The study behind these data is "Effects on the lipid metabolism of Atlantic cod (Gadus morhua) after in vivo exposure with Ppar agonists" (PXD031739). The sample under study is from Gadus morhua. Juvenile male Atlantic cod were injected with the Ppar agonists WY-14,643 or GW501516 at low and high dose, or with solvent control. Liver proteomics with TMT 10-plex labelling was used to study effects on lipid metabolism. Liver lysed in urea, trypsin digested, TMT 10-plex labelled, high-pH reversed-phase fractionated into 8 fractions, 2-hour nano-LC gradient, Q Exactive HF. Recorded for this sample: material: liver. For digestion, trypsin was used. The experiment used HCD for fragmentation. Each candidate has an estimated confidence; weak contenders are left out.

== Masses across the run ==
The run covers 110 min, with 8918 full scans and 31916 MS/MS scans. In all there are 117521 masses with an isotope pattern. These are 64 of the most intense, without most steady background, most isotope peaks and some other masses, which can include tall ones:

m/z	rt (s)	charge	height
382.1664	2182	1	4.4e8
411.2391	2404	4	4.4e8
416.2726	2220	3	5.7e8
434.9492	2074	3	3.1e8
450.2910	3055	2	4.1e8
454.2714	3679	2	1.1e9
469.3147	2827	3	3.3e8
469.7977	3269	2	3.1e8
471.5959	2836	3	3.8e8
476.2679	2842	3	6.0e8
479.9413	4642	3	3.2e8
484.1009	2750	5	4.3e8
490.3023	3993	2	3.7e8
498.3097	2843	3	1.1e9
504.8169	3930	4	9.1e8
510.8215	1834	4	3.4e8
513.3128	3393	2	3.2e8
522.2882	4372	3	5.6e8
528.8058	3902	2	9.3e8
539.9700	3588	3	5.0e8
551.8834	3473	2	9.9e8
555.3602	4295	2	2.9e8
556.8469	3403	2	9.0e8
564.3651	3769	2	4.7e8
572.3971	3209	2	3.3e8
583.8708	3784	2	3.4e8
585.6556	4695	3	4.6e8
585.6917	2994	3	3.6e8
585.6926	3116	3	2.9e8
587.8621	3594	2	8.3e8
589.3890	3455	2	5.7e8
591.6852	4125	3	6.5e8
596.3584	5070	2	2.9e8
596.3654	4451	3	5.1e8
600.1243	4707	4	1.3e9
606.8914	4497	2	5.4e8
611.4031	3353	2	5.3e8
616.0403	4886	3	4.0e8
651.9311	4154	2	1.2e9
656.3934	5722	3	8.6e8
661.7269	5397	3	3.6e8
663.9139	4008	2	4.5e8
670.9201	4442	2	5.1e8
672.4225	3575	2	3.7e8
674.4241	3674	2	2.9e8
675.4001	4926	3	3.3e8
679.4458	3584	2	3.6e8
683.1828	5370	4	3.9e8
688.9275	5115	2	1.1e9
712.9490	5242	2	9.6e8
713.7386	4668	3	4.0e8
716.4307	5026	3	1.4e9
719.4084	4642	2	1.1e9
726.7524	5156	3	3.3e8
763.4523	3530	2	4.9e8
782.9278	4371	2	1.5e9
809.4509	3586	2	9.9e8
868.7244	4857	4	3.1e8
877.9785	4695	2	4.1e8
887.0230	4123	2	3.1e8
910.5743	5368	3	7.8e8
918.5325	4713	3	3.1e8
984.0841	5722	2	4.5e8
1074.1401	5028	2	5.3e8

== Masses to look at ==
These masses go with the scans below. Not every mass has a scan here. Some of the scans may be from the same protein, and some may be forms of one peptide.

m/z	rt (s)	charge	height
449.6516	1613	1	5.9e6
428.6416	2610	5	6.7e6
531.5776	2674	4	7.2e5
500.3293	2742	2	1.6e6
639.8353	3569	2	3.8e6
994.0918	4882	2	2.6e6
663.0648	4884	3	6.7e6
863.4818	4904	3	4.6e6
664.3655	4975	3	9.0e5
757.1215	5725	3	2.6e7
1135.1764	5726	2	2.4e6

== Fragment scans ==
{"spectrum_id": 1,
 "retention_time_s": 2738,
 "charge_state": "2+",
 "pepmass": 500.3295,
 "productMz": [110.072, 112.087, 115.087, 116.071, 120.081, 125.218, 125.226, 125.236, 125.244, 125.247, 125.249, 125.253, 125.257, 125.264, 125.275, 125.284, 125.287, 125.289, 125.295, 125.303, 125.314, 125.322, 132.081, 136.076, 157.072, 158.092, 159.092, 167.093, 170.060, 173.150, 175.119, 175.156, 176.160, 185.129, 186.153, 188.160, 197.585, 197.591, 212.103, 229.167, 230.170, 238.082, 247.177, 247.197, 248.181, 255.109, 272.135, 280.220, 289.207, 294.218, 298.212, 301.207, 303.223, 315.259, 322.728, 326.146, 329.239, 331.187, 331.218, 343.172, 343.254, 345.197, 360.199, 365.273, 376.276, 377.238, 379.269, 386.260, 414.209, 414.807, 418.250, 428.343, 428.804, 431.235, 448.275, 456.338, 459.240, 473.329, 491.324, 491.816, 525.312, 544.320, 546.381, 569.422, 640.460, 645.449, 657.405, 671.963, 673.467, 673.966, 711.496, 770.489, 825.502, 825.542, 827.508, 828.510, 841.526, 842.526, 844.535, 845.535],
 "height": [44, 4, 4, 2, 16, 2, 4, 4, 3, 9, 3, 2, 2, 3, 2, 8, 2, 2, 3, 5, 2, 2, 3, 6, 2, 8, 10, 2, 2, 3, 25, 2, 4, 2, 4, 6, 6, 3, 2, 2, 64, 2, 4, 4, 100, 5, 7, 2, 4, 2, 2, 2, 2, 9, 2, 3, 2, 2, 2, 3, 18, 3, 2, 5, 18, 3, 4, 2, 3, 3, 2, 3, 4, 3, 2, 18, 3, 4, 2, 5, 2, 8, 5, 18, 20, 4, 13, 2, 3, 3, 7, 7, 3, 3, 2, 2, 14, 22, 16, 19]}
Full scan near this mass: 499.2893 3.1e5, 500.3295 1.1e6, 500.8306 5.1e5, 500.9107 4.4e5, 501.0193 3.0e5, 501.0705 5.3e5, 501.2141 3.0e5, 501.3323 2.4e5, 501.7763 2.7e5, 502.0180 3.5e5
Peak annotations:
- 175.119: y(1) +R
- 360.199: y(3) +AN
- 431.235: y(4) +A
- 544.320: y(5) +L
- 657.405: y(6) +I
- 343.254: b(1) +(tmt)-L
- 456.338: b(2) +I
- 569.422: b(3) +L
- 640.460: b(4) +A
- 711.496: b(5) +A
- 825.542: b(6) +N
- 158.092: y(1)-NH3
- 272.135: y(2)-NH3
- 343.172: y(3)-NH3
- 414.209: y(4)-NH3
- 315.259: a(1)
- 428.343: a(2)
- 491.324: parent-H2O++
- 491.816: parent-NH3++
- 298.212: internal-ILA
- 112.087: immonium R-NH3
- 230.170: intact tag
Proposed sequence: (tmt)-LILAANR [near certain]
Protein: Transport and golgi organization 2 homolog (TANGO2, A0A8C4Z833)

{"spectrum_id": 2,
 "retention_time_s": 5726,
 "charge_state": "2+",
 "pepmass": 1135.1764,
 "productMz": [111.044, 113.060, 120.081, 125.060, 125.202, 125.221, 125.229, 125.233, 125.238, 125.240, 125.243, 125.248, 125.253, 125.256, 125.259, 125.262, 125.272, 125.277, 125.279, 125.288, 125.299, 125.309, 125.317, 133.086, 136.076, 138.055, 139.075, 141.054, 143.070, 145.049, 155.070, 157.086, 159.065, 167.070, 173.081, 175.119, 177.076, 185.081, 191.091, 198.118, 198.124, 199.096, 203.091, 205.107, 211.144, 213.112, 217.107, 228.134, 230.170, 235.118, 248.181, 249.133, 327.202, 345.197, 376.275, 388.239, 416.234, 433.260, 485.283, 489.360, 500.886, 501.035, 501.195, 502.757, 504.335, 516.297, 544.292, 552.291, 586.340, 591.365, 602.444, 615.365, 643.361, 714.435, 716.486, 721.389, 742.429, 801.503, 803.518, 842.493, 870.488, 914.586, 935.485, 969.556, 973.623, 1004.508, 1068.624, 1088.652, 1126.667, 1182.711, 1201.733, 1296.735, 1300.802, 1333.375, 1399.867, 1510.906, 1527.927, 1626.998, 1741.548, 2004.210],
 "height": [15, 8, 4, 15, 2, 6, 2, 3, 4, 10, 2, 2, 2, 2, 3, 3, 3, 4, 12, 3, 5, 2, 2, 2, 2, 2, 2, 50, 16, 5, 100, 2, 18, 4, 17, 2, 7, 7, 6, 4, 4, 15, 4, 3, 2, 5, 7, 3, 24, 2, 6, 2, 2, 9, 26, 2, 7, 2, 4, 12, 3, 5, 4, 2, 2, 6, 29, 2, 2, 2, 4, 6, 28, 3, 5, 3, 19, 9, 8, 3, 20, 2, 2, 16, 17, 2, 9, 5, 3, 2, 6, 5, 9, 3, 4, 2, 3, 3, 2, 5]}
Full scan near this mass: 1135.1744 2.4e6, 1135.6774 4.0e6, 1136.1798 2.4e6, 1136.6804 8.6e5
Peak annotations:
- 376.275: y(1) +K(tmt)
- 489.360: y(2) +L
- 602.444: y(3) +I
- 716.486: y(4) +N
- 803.518: y(5) +S
- 973.623: y(7) +GL
- 1088.652: y(8) +D
- 1201.733: y(9) +L
- 1300.802: y(10) +V
- 1399.867: y(11) +V
- 1527.927: y(12) +Q
- 1626.998: y(13) +V
- 345.197: b(1) +(tmt)-D
- 416.234: b(2) +A
- 544.292: b(3) +Q
- 643.361: b(4) +V
- 742.429: b(5) +V
- 870.488: b(6) +Q
- 969.556: b(7) +V
- 1068.624: b(8) +V
- 1296.735: b(10) +LD
- 1510.906: y(12)-NH3
- 388.239: a(2)
- 516.297: a(3)
- 615.365: a(4)
- 714.435: a(5)
- 842.493: a(6)
- 1126.667: parent-NH3++
- 327.202: internal-QVV
- 230.170: intact tag
Proposed sequence: (tmt)-DAQVVQVVLDGLSNILK(tmt) [near certain]
Protein: Importin subunit alpha (KPNA4, A0A8C5A8R2)

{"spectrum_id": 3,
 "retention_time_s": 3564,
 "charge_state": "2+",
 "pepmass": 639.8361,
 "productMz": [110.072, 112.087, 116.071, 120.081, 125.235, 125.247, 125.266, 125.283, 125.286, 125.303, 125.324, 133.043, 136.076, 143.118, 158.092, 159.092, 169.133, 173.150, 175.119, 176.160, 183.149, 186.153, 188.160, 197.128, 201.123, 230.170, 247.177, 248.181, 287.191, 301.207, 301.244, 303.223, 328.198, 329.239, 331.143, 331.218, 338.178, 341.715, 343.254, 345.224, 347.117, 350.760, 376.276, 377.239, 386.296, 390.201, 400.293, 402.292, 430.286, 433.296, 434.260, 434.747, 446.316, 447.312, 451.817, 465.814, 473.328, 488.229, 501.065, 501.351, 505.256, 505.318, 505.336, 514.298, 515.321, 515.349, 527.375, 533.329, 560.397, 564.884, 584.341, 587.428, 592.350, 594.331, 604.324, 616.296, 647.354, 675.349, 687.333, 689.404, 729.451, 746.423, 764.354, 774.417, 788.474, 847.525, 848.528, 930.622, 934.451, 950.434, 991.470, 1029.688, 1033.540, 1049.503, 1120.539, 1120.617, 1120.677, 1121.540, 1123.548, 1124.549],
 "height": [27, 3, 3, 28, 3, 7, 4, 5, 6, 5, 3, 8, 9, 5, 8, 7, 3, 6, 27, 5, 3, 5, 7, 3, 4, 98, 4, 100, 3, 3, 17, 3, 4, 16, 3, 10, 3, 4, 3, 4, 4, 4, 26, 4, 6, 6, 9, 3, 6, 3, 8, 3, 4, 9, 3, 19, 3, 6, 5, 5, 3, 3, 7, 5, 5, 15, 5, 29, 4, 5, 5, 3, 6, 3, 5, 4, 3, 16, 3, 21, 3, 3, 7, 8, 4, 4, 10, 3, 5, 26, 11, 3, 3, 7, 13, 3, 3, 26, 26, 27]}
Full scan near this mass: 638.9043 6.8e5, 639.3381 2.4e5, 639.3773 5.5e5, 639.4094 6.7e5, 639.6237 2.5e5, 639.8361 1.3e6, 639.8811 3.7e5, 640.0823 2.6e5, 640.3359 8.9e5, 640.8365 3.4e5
Peak annotations:
- 175.119: y(1) +R
- 345.224: y(3) +GL
- 505.256: y(4) +C(cam)
- 604.324: y(5) +V
- 764.354: y(6) +C(cam)
- 950.434: y(7) +W
- 329.239: b(1) +(tmt)-V
- 515.321: b(2) +W
- 675.349: b(3) +C(cam)
- 774.417: b(4) +V
- 934.451: b(5) +C(cam)
- 991.470: b(6) +G
- 158.092: y(1)-NH3
- 328.198: y(3)-NH3
- 488.229: y(4)-NH3
- 301.244: a(1)
- 647.354: a(3)
- 746.423: a(4)
- 112.087: immonium R-NH3
- 133.043: immonium C(cam)
- 159.092: immonium W
- 230.170: intact tag
Proposed sequence: (tmt)-VWC(cam)VC(cam)GLR [near certain]
Protein: Coatomer subunit beta' (COPB2, A0A8C4Z8Y1)

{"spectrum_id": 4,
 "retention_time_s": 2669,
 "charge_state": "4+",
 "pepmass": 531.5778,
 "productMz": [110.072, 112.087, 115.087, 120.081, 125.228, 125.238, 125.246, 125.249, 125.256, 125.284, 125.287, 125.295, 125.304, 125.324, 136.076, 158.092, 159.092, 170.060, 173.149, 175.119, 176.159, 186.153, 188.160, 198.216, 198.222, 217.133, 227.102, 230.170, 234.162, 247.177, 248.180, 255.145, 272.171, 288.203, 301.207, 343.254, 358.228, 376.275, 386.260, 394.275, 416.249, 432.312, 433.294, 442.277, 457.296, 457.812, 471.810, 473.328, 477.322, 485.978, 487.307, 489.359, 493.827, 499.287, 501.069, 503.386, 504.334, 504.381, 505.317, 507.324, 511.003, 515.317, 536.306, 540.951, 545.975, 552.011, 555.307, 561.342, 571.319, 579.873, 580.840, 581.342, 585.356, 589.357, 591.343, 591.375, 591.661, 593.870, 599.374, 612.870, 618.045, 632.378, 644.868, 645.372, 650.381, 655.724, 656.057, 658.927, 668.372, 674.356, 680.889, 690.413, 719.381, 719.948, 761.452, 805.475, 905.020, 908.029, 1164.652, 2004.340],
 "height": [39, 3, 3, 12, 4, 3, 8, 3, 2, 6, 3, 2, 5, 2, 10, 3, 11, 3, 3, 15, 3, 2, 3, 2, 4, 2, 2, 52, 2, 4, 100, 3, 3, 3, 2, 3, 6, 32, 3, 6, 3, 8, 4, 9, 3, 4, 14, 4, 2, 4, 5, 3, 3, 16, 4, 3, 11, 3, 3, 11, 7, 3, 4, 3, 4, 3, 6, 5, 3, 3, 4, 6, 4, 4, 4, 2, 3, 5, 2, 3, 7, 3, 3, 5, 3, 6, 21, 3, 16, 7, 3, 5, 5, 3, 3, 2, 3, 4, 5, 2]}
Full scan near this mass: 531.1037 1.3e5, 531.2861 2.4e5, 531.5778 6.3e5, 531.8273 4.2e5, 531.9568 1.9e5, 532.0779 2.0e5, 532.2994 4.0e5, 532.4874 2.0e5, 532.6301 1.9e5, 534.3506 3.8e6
Peak annotations:
- 175.119: y(1) +R
- 272.171: y(2) +P
- 442.277: y(4) +LG
- 571.319: y(5) +E
- 668.372: y(6) +P
- 591.343: y(10)++
- 589.357: y(13)+++ +VQK(tmt)
- 358.228: b(1) +(tmt)-Q
- 457.296: b(2) +V
- 585.356: b(3) +Q
- 471.810: b(4)++ +K(tmt)
- 593.870: b(6)++ +PF
- 485.978: b(8)+++ +LR
- 561.342: b(10)+++ +PE
- 618.045: b(12)+++ +LG
- 158.092: y(1)-NH3
- 255.145: y(2)-NH3
- 1164.652: y(10)-NH3
- 761.452: y(11)-NH3++
- 719.948: b(8)-NH3++
- 112.087: immonium R-NH3
- 120.081: immonium F
- 230.170: intact tag
Proposed sequence: (tmt)-QVQK(tmt)PFLRPELGPR [near certain]
Protein: Ubiquitination factor E4B, UFD2 homolog (S. cerevisiae) (UBE4B, A0A8C5AMQ6)

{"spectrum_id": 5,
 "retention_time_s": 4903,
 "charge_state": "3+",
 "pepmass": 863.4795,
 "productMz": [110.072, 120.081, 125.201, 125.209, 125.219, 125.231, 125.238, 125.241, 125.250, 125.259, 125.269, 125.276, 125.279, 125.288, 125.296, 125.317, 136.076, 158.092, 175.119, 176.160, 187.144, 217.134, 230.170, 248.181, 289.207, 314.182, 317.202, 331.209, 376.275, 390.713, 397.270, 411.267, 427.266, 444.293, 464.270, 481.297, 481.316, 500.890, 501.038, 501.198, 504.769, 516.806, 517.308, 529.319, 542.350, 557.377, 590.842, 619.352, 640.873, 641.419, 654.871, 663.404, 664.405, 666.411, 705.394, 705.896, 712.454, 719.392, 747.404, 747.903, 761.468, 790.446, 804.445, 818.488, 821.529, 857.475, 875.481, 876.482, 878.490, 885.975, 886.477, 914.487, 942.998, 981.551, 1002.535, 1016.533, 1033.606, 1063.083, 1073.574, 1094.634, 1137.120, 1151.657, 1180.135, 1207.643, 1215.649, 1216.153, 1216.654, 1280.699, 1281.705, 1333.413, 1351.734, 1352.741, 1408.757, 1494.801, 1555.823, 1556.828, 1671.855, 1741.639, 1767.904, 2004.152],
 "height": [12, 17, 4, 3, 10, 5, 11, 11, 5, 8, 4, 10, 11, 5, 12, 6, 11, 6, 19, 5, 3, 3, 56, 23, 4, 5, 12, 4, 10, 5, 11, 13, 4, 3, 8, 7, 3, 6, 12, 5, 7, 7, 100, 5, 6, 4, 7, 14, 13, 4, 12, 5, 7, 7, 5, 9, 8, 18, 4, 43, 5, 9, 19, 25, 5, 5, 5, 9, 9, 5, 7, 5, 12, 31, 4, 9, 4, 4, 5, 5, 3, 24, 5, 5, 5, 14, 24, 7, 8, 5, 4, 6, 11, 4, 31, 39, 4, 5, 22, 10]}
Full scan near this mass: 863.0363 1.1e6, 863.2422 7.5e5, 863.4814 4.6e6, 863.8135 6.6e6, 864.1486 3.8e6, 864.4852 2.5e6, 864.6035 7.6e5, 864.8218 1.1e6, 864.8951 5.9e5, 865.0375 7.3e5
Peak annotations:
- 175.119: y(1) +R
- 331.209: y(3) +GV
- 444.293: y(4) +L
- 557.377: y(5) +L
- 761.468: y(7) +GF
- 818.488: y(8) +G
- 981.551: y(9) +Y
- 1094.634: y(10) +I
- 1151.657: y(11) +G
- 1280.699: y(12) +E
- 1351.734: y(13) +A
- 1408.757: y(14) +G
- 1555.823: y(15) +F
- 1767.904: y(17) +PD
- 1063.083: y(18)++ +K(tmt)
- 317.202: b(1) +(tmt)-S
- 464.270: b(2) +F
- 821.529: b(3) +K(tmt)
- 411.267: b(3)++
- 1033.606: b(5) +PD
- 517.308: b(5)++
- 590.842: b(6)++ +F
- 619.352: b(7)++ +G
- 654.871: b(8)++ +A
- 719.392: b(9)++ +E
- 1494.801: b(10) +G
- 747.903: b(10)++
- 804.445: b(11)++ +I
- 885.975: b(12)++ +Y
- 914.487: b(13)++ +G
- 942.998: b(14)++ +G
- 1016.533: b(15)++ +F
- 158.092: y(1)-NH3
- 314.182: y(3)-NH3
- 427.266: y(4)-NH3
- 289.207: a(1)
- 857.475: parent-H2O+++
- 120.081: immonium F
- 136.076: immonium Y
- 230.170: intact tag
- 886.477: b(12)++ iso1
- 1281.705: y(12) iso1
- 1352.741: y(13) iso1
- 1556.828: y(15) iso1
Proposed sequence: (tmt)-SFK(tmt)PDFGAEGIYGGFLLGVR [near certain]
Protein: Coatomer subunit beta' (COPB2, A0A8C4Z8Y1)

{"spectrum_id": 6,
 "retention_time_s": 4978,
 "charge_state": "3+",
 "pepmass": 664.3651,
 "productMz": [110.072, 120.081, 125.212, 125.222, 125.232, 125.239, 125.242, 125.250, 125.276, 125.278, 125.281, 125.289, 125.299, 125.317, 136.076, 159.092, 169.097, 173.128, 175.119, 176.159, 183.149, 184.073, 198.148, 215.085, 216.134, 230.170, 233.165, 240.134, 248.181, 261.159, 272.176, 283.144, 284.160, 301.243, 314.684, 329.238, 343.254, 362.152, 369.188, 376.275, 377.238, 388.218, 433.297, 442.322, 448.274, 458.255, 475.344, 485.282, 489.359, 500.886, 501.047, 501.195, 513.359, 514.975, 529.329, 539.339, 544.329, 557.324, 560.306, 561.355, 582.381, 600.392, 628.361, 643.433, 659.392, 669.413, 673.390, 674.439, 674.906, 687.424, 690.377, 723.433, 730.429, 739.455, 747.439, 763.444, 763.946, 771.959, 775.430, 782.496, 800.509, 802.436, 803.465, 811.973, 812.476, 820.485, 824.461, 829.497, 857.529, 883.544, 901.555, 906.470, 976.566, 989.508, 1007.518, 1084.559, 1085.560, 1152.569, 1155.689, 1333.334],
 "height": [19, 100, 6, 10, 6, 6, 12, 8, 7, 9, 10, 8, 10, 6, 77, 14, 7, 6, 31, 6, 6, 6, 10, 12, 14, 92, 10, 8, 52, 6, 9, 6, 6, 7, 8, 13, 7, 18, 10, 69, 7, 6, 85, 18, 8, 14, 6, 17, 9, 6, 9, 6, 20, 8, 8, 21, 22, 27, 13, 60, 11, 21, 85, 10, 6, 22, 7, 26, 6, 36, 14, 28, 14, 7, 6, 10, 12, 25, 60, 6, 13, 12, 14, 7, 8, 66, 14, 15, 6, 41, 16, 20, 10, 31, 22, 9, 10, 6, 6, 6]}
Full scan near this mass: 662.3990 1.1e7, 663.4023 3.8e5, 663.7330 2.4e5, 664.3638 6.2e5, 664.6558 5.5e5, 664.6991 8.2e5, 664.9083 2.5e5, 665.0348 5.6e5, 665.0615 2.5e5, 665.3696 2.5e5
Peak annotations:
- 376.275: y(1) +K(tmt)
- 433.297: y(2) +G
- 561.355: y(3) +Q
- 674.439: y(4) +L
- 458.255: b(2) +(tmt)-NN
- 557.324: b(3) +V
- 628.361: b(4) +A
- 775.430: b(5) +F
- 906.470: b(6) +M
- 1007.518: b(7) +T
- 544.329: y(3)-NH3
- 989.508: b(7)-H2O
- 1152.569: b(8)-H2O
- 529.329: a(3)
- 747.439: a(5)
- 120.081: immonium F
- 136.076: immonium Y
- 230.170: intact tag
Proposed sequence: (tmt)-NNVAFMTYFLQGK(tmt) [near certain]
Protein: Coatomer subunit beta' (COPB2, A0A8C4Z8Y1)

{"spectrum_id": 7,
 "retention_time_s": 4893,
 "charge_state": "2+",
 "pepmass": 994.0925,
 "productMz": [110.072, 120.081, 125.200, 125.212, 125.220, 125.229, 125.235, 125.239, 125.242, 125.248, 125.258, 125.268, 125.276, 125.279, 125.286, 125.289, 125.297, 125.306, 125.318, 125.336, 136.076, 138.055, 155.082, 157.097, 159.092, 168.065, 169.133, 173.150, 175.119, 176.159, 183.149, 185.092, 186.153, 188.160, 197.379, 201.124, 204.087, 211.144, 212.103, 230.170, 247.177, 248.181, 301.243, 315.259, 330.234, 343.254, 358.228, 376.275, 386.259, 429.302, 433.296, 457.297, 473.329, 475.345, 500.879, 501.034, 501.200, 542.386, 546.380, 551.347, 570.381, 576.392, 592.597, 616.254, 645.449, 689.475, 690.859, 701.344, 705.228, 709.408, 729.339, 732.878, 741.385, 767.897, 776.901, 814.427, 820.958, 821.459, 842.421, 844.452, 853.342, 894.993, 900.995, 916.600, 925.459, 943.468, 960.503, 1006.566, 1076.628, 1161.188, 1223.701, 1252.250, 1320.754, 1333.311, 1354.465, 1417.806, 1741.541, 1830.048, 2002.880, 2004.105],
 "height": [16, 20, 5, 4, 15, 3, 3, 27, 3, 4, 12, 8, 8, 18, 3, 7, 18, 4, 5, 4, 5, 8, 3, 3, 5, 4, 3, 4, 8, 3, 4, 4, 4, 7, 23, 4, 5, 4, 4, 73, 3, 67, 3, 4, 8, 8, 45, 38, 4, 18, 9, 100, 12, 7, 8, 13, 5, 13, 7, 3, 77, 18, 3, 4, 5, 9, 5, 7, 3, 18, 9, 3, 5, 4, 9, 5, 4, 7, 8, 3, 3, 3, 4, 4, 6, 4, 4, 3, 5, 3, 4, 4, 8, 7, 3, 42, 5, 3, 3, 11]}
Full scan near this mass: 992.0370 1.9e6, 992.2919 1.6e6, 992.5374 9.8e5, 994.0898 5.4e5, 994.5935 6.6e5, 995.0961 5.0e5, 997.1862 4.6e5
Peak annotations:
- 376.275: y(1) +K(tmt)
- 475.345: y(2) +V
- 576.392: y(3) +T
- 689.475: y(4) +L
- 916.600: y(6) +NL
- 1076.628: y(7) +C(cam)
- 1223.701: y(8) +F
- 1320.754: y(9) +P
- 1417.806: y(10) +P
- 709.408: y(10)++
- 358.228: b(1) +(tmt)-Q
- 457.297: b(2) +V
- 570.381: b(3) +I
- 330.234: a(1)
- 429.302: a(2)
- 542.386: a(3)
- 183.149: internal-IP-CO
- 201.124: internal-TV
- 211.144: internal-IP
- 616.254: internal-PPFC(cam)N
- 729.339: internal-PPFC(cam)NL
- 120.081: immonium F
- 230.170: intact tag
Proposed sequence: (tmt)-QVIPPFC(cam)NLLTVK(tmt) [near certain]
Protein: Importin subunit alpha (KPNA4, A0A8C5A8R2)

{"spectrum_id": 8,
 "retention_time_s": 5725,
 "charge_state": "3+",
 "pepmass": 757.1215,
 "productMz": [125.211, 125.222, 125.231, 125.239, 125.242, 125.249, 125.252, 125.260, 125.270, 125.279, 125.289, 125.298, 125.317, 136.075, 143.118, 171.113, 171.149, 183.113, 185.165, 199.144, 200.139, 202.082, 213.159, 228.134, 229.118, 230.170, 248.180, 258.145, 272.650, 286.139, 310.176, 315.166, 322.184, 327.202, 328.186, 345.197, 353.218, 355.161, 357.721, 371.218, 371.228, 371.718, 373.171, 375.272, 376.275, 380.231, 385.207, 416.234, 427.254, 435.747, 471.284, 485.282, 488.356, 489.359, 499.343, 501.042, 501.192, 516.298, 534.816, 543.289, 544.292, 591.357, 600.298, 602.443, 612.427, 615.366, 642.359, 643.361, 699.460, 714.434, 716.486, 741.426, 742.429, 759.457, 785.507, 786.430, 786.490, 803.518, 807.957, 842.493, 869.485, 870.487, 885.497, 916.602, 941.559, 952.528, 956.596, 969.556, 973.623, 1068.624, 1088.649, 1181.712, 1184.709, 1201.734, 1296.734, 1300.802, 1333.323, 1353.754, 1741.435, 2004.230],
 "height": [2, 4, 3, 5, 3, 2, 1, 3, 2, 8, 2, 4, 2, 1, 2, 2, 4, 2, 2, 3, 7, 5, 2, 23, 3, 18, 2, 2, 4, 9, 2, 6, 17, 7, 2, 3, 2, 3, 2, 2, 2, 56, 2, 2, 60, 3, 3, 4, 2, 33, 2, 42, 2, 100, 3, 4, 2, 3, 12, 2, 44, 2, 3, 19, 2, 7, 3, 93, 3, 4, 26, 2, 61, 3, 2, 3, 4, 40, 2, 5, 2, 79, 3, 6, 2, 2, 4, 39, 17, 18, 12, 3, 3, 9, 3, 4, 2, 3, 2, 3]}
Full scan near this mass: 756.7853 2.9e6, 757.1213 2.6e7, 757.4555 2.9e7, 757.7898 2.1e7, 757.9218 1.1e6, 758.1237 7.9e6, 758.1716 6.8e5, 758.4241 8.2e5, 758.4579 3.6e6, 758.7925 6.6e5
The same neutral mass as scan 2, at another charge and at about the same time. Recurring here: that scan's y(2), y(3), y(4), y(5), y(7), y(8), y(9) and y(10).
Peak annotations:
- 376.275: y(1) +K(tmt)
- 489.359: y(2) +L
- 602.443: y(3) +I
- 716.486: y(4) +N
- 803.518: y(5) +S
- 916.602: y(6) +L
- 973.623: y(7) +G
- 1088.649: y(8) +D
- 1201.734: y(9) +L
- 1300.802: y(10) +V
- 345.197: b(1) +(tmt)-D
- 416.234: b(2) +A
- 544.292: b(3) +Q
- 643.361: b(4) +V
- 742.429: b(5) +V
- 870.487: b(6) +Q
- 969.556: b(7) +V
- 1068.624: b(8) +V
- 1181.712: b(9) +L
- 1296.734: b(10) +D
- 1353.754: b(11) +G
- 699.460: y(4)-NH3
- 785.507: y(5)-H2O
- 786.490: y(5)-NH3
- 956.596: y(7)-NH3
- 1184.709: y(9)-NH3
- 952.528: b(7)-NH3
- 516.298: a(3)
- 615.366: a(4)
- 714.434: a(5)
- 842.493: a(6)
- 941.559: a(7)
- 143.118: internal-GL-CO
- 171.113: internal-GL
- 171.149: internal-VV-CO
- 185.165: internal-VL-CO
- 199.144: internal-VV
- 200.139: internal-QV-CO
- 202.082: internal-SN
- 213.159: internal-VL
- 228.134: internal-QV
- 229.118: internal-LD
- 258.145: internal-GLS
- 286.139: internal-LDG
- 315.166: internal-LSN
- 327.202: internal-QVV
- 328.186: internal-VLD
- 373.171: internal-DGLS
- 385.207: internal-VLDG
- 427.254: internal-VVLD
- 230.170: intact tag
Proposed sequence: (tmt)-DAQVVQVVLDGLSNILK(tmt) [near certain]
Protein: Importin subunit alpha (KPNA4, A0A8C5A8R2)

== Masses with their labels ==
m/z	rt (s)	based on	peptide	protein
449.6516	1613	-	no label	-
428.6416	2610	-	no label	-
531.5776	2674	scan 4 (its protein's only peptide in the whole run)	(tmt)-QVQK(tmt)PFLRPELGPR	UBE4B (rests on one peptide)
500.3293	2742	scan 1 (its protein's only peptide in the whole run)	(tmt)-LILAANR	TANGO2 (rests on one peptide)
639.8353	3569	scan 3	(tmt)-VWC(cam)VC(cam)GLR	COPB2
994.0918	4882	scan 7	(tmt)-QVIPPFC(cam)NLLTVK(tmt)	KPNA4
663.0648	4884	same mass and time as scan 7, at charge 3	(tmt)-QVIPPFC(cam)NLLTVK(tmt)	KPNA4
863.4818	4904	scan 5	(tmt)-SFK(tmt)PDFGAEGIYGGFLLGVR	COPB2
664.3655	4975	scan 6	(tmt)-NNVAFMTYFLQGK(tmt)	COPB2
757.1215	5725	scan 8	(tmt)-DAQVVQVVLDGLSNILK(tmt)	KPNA4
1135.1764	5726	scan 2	(tmt)-DAQVVQVVLDGLSNILK(tmt)	KPNA4

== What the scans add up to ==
- Scans 2, 7 and 8: 2 peptides of Importin subunit alpha (KPNA4, A0A8C5A8R2). These scans cover residues 387-416 of its 497 residues.
- Scans 3, 5 and 6: 3 peptides of Coatomer subunit beta' (COPB2, A0A8C4Z8Y1). These scans cover residues 274-281, 423-442 and 725-737 of its 937 residues.